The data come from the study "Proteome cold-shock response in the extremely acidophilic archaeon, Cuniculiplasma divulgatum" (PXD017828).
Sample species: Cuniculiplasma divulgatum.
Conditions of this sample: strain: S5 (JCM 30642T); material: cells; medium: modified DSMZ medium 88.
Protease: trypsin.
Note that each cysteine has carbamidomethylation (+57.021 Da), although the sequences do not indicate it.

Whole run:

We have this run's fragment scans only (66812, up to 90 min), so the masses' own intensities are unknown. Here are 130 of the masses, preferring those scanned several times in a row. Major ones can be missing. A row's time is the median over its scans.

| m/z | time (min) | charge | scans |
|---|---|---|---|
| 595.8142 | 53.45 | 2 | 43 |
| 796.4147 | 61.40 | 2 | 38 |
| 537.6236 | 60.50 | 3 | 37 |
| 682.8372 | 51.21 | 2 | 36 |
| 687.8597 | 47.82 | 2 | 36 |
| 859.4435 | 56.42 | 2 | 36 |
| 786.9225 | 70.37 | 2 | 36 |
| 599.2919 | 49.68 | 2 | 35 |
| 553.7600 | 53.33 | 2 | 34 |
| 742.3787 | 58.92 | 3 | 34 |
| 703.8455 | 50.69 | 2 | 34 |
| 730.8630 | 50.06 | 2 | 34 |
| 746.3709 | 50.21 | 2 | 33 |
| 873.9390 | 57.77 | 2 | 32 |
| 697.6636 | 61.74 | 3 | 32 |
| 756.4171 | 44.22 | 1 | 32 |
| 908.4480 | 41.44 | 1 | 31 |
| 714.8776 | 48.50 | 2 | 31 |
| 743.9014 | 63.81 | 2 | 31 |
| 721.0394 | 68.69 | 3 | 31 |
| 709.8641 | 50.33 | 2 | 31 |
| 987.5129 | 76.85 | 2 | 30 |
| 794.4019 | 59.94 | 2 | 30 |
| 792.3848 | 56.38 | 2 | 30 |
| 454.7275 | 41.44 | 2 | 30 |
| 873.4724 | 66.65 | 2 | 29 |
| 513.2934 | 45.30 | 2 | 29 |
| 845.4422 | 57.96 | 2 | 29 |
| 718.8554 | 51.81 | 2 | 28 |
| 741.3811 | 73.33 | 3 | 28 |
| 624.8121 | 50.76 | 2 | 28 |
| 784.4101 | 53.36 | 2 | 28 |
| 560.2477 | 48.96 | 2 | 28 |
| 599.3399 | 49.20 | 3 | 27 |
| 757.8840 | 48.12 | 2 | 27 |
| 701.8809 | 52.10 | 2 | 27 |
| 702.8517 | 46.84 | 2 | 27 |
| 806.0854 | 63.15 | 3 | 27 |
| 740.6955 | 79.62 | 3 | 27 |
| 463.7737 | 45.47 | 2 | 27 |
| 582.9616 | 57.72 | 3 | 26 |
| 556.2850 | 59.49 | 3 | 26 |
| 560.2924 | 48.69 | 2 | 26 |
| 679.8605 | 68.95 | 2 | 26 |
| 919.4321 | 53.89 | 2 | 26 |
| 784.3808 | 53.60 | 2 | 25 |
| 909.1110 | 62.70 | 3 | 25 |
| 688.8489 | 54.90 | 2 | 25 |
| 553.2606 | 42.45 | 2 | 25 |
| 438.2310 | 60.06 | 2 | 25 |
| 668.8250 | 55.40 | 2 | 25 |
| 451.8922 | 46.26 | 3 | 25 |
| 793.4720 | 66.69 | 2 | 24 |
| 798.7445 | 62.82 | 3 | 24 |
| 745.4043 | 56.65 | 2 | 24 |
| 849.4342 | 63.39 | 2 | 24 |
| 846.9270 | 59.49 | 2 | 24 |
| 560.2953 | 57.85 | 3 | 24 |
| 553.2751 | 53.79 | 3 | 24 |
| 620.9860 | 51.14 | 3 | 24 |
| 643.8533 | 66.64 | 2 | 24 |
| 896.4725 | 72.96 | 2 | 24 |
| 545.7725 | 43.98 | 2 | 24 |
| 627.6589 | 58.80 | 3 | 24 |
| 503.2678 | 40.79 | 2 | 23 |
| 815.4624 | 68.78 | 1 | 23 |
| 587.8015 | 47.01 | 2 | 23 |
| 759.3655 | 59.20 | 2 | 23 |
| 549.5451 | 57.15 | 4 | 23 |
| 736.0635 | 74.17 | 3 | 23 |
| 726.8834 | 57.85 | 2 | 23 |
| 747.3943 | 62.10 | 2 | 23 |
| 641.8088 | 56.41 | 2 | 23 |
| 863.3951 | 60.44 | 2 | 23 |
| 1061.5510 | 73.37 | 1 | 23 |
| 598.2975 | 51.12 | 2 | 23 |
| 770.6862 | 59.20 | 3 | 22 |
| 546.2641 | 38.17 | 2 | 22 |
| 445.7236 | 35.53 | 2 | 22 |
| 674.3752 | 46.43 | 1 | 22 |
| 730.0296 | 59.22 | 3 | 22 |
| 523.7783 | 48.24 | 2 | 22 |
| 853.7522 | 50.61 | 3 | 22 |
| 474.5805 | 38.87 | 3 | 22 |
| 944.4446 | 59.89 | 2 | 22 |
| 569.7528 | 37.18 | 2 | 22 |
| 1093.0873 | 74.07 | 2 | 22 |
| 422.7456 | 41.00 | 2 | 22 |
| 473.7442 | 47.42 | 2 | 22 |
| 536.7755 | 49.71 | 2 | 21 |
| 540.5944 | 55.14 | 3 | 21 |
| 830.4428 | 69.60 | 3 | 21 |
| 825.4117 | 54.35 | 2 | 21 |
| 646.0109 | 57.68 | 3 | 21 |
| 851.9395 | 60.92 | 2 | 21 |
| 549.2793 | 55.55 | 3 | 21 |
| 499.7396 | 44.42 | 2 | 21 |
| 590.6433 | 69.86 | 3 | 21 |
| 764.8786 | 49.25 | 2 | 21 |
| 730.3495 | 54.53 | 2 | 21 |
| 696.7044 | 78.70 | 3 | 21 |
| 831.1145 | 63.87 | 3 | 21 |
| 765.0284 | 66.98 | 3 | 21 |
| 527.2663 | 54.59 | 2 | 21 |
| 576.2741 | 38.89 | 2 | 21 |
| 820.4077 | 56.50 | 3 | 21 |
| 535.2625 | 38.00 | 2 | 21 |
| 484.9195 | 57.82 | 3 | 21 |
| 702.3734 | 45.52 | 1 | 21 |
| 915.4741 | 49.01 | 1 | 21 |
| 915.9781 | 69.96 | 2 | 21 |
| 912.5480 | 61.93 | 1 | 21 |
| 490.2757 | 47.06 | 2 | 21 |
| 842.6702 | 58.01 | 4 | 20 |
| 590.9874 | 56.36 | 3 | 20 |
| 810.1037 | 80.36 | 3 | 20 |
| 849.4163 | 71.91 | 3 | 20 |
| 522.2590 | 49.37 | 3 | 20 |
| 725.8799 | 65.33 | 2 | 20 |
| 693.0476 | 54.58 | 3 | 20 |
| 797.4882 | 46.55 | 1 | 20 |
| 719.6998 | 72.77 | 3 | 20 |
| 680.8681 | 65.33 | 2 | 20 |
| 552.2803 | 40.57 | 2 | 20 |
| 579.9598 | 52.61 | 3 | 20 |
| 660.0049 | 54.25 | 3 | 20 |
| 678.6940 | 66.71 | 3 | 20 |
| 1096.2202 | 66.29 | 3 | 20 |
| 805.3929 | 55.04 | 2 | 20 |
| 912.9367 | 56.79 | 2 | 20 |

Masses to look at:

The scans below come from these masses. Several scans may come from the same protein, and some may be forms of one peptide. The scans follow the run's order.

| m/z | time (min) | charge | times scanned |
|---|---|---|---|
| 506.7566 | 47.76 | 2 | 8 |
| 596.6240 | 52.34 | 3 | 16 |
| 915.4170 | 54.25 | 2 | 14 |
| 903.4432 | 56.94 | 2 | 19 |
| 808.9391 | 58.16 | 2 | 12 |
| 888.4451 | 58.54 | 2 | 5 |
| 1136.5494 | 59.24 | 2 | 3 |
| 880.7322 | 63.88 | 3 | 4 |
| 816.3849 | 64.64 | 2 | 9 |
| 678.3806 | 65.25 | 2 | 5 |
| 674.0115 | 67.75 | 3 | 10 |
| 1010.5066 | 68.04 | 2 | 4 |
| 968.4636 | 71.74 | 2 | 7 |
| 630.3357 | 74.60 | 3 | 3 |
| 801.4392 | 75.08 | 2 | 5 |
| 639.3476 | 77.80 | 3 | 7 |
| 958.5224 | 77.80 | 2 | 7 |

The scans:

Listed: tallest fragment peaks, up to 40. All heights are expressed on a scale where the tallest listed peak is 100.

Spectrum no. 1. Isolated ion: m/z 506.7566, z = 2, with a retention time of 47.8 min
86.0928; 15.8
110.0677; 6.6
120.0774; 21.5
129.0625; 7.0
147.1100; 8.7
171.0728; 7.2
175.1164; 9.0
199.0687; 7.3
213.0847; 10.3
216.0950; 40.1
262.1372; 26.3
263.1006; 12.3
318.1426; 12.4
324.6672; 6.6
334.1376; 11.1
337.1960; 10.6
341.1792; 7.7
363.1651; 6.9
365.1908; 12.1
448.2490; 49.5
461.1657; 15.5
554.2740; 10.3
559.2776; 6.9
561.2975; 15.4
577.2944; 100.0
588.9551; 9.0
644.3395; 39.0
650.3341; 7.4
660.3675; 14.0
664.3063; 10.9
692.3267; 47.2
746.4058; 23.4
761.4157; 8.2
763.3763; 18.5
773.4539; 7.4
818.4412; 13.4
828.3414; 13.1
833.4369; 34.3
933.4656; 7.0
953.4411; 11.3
What it could be: no reliable match

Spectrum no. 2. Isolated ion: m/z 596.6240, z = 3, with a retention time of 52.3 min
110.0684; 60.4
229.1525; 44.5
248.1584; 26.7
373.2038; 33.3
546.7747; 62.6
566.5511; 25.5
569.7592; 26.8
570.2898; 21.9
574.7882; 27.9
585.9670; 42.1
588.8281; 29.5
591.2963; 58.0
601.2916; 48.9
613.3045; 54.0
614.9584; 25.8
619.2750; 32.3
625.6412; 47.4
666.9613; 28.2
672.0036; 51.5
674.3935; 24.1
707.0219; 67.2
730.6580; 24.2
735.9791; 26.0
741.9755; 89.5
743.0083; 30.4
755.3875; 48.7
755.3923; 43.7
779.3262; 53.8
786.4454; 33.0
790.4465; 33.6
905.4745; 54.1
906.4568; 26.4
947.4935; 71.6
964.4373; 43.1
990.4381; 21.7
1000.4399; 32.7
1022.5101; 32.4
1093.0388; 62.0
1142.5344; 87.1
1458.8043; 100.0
What it could be: unassigned

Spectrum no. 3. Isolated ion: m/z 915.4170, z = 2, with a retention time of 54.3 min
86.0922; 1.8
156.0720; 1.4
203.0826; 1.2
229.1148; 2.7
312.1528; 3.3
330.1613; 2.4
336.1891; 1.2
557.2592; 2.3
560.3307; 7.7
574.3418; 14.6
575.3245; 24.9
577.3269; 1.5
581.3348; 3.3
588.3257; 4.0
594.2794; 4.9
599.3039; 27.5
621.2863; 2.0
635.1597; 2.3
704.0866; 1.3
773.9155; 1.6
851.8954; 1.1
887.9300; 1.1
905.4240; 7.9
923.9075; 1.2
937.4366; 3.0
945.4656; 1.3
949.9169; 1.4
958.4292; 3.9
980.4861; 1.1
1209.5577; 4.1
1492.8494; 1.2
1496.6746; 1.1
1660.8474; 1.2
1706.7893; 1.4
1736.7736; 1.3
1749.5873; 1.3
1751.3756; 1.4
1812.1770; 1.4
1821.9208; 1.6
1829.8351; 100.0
What it could be:
- KSVEIAMMEMDSESSR: 0.60
From: Predicted N-acetylglucosamine kinase (CPM_1635, A0A1R4A8X8), if the peptide is right
Ion assignments: nothing assigned

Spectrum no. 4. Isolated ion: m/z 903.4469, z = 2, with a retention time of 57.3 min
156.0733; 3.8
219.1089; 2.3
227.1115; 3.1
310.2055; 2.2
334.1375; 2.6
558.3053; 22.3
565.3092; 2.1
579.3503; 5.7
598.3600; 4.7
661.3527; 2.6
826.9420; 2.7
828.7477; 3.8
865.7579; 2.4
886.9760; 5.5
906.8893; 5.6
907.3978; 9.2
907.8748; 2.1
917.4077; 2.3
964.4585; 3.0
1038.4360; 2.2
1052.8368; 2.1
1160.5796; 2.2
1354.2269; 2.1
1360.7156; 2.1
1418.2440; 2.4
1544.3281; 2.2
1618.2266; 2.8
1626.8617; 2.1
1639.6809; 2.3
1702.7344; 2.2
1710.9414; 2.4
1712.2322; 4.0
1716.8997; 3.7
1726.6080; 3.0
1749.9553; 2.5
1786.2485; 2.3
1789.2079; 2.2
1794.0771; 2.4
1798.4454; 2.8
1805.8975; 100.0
What it could be:
- INSMSIEEQISLANEK: 0.60
From: Glutamate--tRNA ligase (gltX, A0A1N5US35), if the peptide is right
Ion assignments:
mz,ion
661.35,y(6)
1160.58,y(10)
1360.72,y(12)
1805.90,prec

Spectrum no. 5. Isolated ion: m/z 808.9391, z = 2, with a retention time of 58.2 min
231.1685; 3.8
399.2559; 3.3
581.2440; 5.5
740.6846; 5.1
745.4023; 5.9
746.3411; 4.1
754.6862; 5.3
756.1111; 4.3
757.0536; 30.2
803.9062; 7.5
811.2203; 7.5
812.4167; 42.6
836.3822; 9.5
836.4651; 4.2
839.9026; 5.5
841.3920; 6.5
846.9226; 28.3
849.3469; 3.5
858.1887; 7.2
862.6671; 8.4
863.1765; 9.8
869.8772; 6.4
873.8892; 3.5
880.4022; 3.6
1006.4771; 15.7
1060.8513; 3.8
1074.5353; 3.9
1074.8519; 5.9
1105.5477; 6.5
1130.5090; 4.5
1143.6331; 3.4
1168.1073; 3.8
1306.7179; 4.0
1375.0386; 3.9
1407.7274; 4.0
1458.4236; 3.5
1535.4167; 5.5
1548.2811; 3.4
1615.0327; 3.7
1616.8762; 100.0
What it could be:
- VIVSIVGIGDSEEATK: 0.60
From: Predicted N-acetylglucosamine kinase (CPM_1635, A0A1R4A8X8), if the peptide is right
Ion assignments:
mz,ion
399.26,b(4)
1006.48,y(10)
1105.55,y(11)
1616.88,prec

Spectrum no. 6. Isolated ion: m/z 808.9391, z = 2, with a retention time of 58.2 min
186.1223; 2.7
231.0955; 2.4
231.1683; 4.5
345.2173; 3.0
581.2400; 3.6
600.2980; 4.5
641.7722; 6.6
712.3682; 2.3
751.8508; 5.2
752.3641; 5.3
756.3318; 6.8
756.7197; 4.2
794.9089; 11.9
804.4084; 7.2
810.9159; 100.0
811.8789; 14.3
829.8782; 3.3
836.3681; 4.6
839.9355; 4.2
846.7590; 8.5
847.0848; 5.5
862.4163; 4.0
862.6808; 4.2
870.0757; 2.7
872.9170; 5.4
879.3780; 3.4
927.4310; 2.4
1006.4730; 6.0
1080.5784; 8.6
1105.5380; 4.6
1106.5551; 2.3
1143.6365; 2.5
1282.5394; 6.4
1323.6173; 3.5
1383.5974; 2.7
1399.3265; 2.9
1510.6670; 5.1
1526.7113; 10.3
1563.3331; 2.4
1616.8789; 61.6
What it could be:
- VIVSIVGIGDSEEATK: 0.60
From: Predicted N-acetylglucosamine kinase (CPM_1635, A0A1R4A8X8), if the peptide is right
Ion assignments:
mz,ion
836.37,y(8)
1006.47,y(10)
1105.54,y(11)
1616.88,prec

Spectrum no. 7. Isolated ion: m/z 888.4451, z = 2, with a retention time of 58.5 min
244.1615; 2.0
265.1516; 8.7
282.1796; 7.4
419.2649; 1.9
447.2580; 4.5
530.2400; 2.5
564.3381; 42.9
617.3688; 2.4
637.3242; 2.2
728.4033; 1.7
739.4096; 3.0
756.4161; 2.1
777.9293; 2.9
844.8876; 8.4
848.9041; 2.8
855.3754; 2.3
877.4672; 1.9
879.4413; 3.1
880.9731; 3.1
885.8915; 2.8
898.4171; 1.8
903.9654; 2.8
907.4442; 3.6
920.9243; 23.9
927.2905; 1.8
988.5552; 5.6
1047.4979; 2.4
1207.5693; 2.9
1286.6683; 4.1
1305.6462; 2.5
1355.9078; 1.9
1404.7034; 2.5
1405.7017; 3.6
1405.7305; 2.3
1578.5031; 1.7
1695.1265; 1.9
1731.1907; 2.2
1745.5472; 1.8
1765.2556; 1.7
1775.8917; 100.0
What it could be:
- INGSPETESMIPLYPK: 0.60
From: Glutamate--tRNA ligase (gltX, A0A1N5US35), if the peptide is right
Ion assignments:
mz,ion
244.16,y(2)
617.37,y(5)
879.44,prec-H2O^2+
1404.70,y(12)
1405.70,y(12) iso1
1775.89,prec

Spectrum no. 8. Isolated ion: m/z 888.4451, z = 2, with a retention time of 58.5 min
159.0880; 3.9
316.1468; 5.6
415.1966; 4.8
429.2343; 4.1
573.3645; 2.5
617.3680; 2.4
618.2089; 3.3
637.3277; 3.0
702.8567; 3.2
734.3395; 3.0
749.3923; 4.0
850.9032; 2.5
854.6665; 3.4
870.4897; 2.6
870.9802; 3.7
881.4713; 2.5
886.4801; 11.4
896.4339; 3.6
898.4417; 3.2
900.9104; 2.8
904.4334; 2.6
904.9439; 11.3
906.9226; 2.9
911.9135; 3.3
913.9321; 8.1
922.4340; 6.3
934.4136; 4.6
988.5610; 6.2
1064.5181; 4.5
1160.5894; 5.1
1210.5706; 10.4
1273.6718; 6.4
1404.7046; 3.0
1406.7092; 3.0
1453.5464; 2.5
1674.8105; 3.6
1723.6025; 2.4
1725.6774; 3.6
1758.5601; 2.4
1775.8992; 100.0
What it could be:
- INGSPETESMIPLYPK: 0.60
From: Glutamate--tRNA ligase (gltX, A0A1N5US35), if the peptide is right
Ion assignments:
mz,ion
617.37,y(5)
702.86,y(12)^2+
1160.59,y(10)-H2O
1404.70,y(12)
1775.90,prec

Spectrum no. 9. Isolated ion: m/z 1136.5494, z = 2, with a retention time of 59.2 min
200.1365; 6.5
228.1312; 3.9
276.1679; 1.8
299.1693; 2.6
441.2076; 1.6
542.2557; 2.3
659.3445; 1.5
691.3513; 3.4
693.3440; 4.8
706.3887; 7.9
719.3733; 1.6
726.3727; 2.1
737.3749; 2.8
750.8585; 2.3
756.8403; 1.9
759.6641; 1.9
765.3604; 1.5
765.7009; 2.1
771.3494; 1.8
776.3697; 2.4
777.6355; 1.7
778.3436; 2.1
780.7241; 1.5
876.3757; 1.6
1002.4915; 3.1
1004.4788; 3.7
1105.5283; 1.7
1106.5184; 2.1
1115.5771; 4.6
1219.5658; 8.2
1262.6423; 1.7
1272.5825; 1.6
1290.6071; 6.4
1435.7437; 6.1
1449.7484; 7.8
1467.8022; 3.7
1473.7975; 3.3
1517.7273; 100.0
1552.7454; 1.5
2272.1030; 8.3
What it could be: no peptide assigned

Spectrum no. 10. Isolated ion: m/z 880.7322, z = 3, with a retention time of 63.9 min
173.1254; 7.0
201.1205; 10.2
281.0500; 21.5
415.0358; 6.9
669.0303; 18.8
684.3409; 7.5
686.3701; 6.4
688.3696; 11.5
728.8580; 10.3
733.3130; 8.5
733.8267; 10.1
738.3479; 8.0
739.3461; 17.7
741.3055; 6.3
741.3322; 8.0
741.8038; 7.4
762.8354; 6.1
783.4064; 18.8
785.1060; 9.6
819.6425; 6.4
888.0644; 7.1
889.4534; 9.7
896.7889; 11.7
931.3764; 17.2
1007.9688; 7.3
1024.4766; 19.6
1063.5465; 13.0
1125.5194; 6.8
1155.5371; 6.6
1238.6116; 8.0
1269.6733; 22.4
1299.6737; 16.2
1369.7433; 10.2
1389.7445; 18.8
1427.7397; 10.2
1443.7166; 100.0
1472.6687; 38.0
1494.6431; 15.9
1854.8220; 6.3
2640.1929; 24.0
What it could be:
- IEDTNPNNIYPQAYDMIQEDTR: 0.60
From: Glutamate--tRNA ligase (gltX, A0A1N5US35), if the peptide is right
Ion assignments:
mz,ion
733.83,y(12)^2+
2640.19,prec

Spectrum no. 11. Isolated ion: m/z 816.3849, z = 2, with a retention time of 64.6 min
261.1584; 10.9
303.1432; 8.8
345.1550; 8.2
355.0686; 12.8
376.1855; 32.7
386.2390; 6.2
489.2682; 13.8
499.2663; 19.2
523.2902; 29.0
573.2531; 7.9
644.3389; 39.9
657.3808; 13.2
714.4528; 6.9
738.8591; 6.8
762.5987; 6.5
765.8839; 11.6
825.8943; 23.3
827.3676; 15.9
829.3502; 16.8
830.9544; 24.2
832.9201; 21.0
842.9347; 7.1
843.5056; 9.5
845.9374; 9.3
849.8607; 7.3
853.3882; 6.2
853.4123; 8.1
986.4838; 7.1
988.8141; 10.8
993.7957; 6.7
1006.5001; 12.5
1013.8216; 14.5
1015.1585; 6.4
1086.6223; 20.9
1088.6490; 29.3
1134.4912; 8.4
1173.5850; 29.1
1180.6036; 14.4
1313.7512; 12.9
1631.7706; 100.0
What it could be:
- EALALFDESASYMGK: 0.60
From: a variant or close relative of Predicted N-acetylglucosamine kinase (CPM_1635, A0A1R4A8X8), if the peptide is right
Ion assignments:
mz,ion
1134.49,y(10)
1631.77,prec

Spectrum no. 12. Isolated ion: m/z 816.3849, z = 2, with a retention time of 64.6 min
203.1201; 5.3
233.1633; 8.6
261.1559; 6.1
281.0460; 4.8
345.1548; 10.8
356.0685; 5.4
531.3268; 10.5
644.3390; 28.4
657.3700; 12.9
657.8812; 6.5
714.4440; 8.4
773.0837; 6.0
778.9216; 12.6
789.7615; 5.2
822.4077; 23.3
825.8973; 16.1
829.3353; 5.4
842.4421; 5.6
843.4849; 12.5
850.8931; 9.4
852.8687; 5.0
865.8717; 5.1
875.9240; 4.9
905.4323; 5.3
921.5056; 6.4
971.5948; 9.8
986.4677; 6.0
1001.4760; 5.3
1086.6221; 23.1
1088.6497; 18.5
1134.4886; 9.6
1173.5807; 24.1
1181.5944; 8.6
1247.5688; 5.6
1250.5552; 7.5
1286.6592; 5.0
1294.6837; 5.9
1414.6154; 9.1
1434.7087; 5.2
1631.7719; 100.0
What it could be:
- EALALFDESASYMGK: 0.60
From: a variant or close relative of Predicted N-acetylglucosamine kinase (CPM_1635, A0A1R4A8X8), if the peptide is right
Ion assignments:
mz,ion
1134.49,y(10)
1247.57,y(11)
1631.77,prec

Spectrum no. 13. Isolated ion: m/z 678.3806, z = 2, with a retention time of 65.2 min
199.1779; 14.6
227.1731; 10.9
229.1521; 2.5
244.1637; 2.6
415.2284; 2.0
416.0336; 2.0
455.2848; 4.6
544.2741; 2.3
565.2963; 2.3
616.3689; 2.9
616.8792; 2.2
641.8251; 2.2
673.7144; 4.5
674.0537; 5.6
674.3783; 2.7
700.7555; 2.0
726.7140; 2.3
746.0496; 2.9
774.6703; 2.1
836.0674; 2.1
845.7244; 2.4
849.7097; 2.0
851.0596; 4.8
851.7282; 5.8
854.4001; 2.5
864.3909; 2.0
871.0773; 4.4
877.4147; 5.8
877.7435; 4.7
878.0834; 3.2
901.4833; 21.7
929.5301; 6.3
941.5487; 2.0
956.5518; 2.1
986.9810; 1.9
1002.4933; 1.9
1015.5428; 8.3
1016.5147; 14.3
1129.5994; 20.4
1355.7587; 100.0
What it could be:
- IIIDPFLEGNPK: 0.99
From: UPF0173 metal-dependent hydrolase CSP5_1454 (CSP5_1454, A0A1N5VPB6)
Ion assignments:
mz,ion
199.18,a(2)
227.17,b(2)
244.16,y(2)
415.23,y(4)
455.28,b(4)
544.27,y(5)
565.30,y(10)^2+
901.48,y(8)
941.55,b(8)
1016.51,y(9)
1129.60,y(10)
1355.76,prec

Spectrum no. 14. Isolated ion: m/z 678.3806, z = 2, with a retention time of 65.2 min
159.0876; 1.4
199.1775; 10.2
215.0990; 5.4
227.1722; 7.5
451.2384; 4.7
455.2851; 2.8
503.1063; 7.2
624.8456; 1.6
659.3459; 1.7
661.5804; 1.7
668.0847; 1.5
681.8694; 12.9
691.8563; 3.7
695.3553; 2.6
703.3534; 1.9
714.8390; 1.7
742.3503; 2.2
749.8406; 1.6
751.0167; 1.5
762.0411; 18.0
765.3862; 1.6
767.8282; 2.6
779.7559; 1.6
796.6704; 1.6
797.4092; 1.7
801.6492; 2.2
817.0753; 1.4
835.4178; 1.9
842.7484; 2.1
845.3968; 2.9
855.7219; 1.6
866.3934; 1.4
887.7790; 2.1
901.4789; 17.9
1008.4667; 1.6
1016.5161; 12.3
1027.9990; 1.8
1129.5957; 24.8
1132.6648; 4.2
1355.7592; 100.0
The same precursor as scan 13 and at about the same time. Recurring here: that scan's b(2), b(4), y(8), y(9) and y(10).
What it could be:
- IIIDPFLEGNPK: 0.90
From: UPF0173 metal-dependent hydrolase CSP5_1454 (CSP5_1454, A0A1N5VPB6)
Ion assignments:
mz,ion
199.18,a(2)
227.17,b(2)
451.24,y(8)^2+
455.29,b(4)
901.48,y(8)
1016.52,y(9)
1129.60,y(10)
1355.76,prec

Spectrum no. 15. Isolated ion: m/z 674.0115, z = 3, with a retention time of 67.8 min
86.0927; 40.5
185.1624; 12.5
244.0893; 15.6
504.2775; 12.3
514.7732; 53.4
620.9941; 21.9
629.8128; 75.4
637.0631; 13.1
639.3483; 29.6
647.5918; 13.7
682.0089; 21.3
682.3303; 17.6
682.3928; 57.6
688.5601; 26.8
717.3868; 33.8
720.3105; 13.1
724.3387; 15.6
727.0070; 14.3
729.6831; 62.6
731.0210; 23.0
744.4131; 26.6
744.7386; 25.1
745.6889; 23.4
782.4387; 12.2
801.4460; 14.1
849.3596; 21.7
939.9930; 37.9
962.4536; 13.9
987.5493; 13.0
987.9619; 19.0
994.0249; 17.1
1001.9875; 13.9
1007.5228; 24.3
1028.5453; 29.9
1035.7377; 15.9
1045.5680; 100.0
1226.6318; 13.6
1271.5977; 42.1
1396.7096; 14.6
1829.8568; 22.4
What it could be:
- LVGVDQAVYIIETDNQDK: 0.60
From: Uncharacterized protein (CPM_0462, A0A1R4A5U8), if the peptide is right
Ion assignments:
mz,ion
185.16,a(2)
720.31,y(6)
782.44,b(8)
849.36,y(7)
962.45,y(8)

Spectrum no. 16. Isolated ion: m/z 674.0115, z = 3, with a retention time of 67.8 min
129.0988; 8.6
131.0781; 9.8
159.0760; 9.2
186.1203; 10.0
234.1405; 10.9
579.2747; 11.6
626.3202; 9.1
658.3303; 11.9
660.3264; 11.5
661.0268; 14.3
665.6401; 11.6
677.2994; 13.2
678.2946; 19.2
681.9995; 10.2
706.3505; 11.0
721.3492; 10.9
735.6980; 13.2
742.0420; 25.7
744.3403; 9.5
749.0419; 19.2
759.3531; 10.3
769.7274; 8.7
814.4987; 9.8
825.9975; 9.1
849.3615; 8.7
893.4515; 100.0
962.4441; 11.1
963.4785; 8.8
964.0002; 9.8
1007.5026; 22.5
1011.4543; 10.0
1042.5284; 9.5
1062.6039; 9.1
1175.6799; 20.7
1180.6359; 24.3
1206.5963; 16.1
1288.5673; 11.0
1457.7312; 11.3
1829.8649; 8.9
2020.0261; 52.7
What it could be:
- LVGVDQAVYIIETDNQDK: 0.60
From: Uncharacterized protein (CPM_0462, A0A1R4A5U8), if the peptide is right
Ion assignments:
mz,ion
660.33,y(11)-H2O^2+
849.36,y(7)
962.44,y(8)
2020.03,prec

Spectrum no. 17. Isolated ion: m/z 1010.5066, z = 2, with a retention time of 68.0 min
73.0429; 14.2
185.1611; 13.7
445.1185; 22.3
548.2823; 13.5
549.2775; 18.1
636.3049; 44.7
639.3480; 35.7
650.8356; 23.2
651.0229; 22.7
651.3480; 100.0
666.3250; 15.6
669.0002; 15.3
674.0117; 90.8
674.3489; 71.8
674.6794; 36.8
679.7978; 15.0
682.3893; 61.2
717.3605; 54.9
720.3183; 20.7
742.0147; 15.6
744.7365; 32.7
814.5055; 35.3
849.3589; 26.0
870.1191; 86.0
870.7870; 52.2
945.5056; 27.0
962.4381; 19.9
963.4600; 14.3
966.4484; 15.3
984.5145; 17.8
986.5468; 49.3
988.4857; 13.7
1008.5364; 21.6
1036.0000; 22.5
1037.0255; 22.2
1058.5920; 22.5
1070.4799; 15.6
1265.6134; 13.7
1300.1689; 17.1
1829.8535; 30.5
What it could be:
- LVGVDQAVYIIETDNQDK: 0.60
From: Uncharacterized protein (CPM_0462, A0A1R4A5U8), if the peptide is right
Ion assignments:
mz,ion
720.32,y(6)
849.36,y(7)
945.51,b(9)
962.44,y(8)
1058.59,b(10)

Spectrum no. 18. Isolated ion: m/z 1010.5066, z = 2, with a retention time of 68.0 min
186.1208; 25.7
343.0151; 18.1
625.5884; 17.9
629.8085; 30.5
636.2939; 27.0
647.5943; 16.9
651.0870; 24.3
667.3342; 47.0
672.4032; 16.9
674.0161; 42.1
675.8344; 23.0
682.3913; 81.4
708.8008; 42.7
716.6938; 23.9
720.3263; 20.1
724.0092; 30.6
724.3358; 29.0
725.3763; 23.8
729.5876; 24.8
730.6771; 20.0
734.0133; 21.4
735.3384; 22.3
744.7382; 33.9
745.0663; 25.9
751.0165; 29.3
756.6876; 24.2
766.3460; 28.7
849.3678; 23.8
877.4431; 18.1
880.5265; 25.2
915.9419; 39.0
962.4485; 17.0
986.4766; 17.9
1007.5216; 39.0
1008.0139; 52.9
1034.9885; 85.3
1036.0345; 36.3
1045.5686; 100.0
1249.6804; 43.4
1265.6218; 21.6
What it could be:
- LVGVDQAVYIIETDNQDK: 0.60
From: Uncharacterized protein (CPM_0462, A0A1R4A5U8), if the peptide is right
Ion assignments:
mz,ion
720.33,y(6)
849.37,y(7)
962.45,y(8)

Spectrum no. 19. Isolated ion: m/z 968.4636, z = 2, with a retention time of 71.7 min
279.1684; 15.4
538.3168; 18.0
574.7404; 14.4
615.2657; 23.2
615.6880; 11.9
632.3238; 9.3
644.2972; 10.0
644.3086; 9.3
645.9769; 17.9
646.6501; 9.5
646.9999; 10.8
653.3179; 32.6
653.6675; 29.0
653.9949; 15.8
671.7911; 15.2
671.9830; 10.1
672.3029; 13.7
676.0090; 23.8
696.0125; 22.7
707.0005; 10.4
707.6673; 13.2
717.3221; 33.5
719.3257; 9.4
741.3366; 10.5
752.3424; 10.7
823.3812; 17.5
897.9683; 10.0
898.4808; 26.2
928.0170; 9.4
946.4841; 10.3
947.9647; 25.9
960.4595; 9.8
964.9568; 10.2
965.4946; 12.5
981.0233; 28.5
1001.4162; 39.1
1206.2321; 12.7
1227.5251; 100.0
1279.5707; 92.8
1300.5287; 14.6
What it could be:
- SINDAIEAADITMDSIEK: 0.60
From: Predicted N-acetylglucosamine kinase (CPM_1635, A0A1R4A8X8), if the peptide is right
Ion assignments:
mz,ion
823.38,y(7)

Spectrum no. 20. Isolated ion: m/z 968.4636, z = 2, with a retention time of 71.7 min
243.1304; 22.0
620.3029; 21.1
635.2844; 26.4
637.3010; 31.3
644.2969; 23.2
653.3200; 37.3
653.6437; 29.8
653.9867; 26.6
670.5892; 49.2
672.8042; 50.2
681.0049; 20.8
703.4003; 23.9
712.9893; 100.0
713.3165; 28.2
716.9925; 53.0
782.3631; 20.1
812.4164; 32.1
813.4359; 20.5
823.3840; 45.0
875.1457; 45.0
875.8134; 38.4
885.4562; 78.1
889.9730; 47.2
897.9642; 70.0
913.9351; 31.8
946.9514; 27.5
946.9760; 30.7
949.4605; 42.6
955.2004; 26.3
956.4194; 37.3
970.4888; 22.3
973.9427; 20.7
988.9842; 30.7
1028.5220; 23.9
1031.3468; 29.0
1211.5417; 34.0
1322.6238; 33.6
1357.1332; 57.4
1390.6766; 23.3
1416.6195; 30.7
What it could be:
- SINDAIEAADITMDSIEK: 0.60
From: Predicted N-acetylglucosamine kinase (CPM_1635, A0A1R4A8X8), if the peptide is right
Ion assignments:
mz,ion
823.38,y(7)
1322.62,y(12)

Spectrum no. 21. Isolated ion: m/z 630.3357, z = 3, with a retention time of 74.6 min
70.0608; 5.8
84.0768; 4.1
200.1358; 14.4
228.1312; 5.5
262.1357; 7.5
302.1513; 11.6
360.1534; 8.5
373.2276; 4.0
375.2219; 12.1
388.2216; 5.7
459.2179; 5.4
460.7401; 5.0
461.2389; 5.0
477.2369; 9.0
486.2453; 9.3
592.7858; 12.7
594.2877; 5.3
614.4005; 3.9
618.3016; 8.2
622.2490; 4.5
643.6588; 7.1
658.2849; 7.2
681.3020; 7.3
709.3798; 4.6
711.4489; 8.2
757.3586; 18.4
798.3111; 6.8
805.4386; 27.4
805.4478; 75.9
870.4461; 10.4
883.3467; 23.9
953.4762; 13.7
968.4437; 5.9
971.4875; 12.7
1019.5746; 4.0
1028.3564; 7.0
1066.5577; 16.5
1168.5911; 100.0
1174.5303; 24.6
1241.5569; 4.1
What it could be: unidentified

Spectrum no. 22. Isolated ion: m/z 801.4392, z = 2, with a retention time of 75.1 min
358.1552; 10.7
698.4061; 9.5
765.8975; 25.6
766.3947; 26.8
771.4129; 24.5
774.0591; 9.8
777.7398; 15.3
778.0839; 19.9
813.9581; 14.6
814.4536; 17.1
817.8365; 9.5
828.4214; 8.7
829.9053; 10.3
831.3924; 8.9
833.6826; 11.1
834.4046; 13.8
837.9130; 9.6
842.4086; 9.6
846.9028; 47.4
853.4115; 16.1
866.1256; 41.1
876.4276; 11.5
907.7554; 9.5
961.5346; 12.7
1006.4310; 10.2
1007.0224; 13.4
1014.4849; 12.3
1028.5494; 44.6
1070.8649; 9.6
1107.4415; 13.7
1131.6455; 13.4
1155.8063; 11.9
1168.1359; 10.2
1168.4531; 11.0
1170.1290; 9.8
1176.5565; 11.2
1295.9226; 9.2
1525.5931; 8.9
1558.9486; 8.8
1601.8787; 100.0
What it could be:
- EEVIGILTPQDFLK: 0.60
From: CBS domain protein (CSP5_0328, A0A1N5SRH3), if the peptide is right
Ion assignments:
mz,ion
358.16,b(3)
961.53,y(8)
1131.65,y(10)
1601.88,prec

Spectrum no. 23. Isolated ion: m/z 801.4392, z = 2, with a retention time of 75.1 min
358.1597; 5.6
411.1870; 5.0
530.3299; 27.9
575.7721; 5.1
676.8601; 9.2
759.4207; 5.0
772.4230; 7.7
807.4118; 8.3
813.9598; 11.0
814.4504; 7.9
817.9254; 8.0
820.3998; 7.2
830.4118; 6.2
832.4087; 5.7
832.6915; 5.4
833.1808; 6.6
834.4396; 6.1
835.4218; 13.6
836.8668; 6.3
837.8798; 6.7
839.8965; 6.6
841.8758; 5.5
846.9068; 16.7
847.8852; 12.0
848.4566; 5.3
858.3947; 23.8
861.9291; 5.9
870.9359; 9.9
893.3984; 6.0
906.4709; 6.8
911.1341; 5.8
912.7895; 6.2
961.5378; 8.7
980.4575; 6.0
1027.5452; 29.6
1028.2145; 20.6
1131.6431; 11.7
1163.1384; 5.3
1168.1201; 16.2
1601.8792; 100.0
What it could be:
- EEVIGILTPQDFLK: 0.90
From: CBS domain protein (CSP5_0328, A0A1N5SRH3)
Ion assignments:
mz,ion
358.16,b(3)
848.46,y(7)
961.54,y(8)
1131.64,y(10)
1601.88,prec

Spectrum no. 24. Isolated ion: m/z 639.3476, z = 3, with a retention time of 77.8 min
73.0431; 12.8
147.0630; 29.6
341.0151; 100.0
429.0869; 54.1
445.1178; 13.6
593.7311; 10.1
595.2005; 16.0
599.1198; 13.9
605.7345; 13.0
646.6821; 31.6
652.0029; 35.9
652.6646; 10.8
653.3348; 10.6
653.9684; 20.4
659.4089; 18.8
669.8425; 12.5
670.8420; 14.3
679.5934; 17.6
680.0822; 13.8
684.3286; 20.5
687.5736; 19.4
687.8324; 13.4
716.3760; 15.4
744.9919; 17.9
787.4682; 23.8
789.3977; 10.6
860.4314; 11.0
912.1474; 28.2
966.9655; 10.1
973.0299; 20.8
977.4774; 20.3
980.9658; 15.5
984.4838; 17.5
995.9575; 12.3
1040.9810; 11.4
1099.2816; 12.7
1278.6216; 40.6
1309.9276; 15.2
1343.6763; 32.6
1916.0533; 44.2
What it could be:
- VFQGQDDLLLQALSIGAK: 0.60
From: 4-hydroxy-tetrahydrodipicolinate synthase (CPM_1345, A0A1R4A851), if the peptide is right
Ion assignments:
mz,ion
659.41,y(7)
787.47,y(8)
1916.05,prec

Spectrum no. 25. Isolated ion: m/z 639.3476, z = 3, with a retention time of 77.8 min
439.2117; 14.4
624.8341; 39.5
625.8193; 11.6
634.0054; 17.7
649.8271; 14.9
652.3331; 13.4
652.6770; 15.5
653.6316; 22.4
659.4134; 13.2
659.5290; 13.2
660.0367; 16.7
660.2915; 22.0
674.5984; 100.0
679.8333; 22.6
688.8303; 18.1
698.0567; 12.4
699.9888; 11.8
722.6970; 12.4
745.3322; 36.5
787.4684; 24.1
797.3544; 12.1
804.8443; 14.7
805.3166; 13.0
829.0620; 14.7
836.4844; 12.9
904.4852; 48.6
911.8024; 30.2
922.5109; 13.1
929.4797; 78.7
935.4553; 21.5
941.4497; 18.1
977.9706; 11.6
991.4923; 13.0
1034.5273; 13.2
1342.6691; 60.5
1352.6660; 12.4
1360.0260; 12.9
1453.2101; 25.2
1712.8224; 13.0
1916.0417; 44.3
What it could be:
- VFQGQDDLLLQALSIGAK: 0.60
From: 4-hydroxy-tetrahydrodipicolinate synthase (CPM_1345, A0A1R4A851), if the peptide is right
Ion assignments:
mz,ion
659.41,y(7)
787.47,y(8)
1916.04,prec

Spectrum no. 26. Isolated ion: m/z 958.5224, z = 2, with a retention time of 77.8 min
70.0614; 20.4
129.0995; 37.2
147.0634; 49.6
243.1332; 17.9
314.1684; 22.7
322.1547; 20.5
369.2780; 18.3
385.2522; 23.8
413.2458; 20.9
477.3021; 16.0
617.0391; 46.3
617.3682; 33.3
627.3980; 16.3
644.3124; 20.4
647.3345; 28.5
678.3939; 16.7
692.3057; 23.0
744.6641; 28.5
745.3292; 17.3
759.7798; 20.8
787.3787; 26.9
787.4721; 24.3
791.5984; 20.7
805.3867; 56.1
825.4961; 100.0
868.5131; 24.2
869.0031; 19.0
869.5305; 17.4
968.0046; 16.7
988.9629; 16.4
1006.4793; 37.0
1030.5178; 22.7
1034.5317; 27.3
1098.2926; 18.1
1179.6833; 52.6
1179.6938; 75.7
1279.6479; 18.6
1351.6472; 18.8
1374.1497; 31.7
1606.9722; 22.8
What it could be:
- VFQGQDDLLLQALSIGAK: 0.60
From: 4-hydroxy-tetrahydrodipicolinate synthase (CPM_1345, A0A1R4A851), if the peptide is right
Ion assignments:
mz,ion
787.47,y(8)

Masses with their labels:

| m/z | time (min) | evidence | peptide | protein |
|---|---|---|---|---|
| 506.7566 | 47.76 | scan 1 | unknown | - |
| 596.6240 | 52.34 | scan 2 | unknown | - |
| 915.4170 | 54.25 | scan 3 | KSVEIAMMEMDSESSR (uncertain) | Predicted N-acetylglucosamine kinase (A0A1R4A8X8), if the peptide is right |
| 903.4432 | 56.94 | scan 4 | INSMSIEEQISLANEK (uncertain) | gltX, if the peptide is right |
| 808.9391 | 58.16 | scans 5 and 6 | VIVSIVGIGDSEEATK (uncertain) | Predicted N-acetylglucosamine kinase (A0A1R4A8X8), if the peptide is right |
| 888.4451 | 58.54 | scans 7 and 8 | INGSPETESMIPLYPK (uncertain) | gltX, if the peptide is right |
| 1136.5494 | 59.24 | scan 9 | unknown | - |
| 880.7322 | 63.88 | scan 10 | IEDTNPNNIYPQAYDMIQEDTR (uncertain) | gltX, if the peptide is right |
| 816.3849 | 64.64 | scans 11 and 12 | EALALFDESASYMGK (uncertain) | a variant or close relative of Predicted N-acetylglucosamine kinase (A0A1R4A8X8), if the peptide is right |
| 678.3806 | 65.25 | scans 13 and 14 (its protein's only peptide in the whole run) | IIIDPFLEGNPK | UPF0173 metal-dependent hydrolase CSP5_1454 (A0A1N5VPB6) (rests on one peptide) |
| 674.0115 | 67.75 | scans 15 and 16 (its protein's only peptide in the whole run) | LVGVDQAVYIIETDNQDK (uncertain) | Uncharacterized protein (A0A1R4A5U8), if the peptide is right (rests on one peptide) |
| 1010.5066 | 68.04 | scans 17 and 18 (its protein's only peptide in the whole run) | LVGVDQAVYIIETDNQDK (uncertain) | Uncharacterized protein (A0A1R4A5U8), if the peptide is right (rests on one peptide) |
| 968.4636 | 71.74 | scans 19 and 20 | SINDAIEAADITMDSIEK (uncertain) | Predicted N-acetylglucosamine kinase (A0A1R4A8X8), if the peptide is right |
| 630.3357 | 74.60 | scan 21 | unknown | - |
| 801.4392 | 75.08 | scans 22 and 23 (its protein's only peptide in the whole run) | EEVIGILTPQDFLK | CBS domain protein (A0A1N5SRH3) (rests on one peptide) |
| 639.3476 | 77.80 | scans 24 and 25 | VFQGQDDLLLQALSIGAK (uncertain) | 4-hydroxy-tetrahydrodipicolinate synthase (A0A1R4A851), if the peptide is right |
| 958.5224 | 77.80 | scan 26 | VFQGQDDLLLQALSIGAK (uncertain) | 4-hydroxy-tetrahydrodipicolinate synthase (A0A1R4A851), if the peptide is right |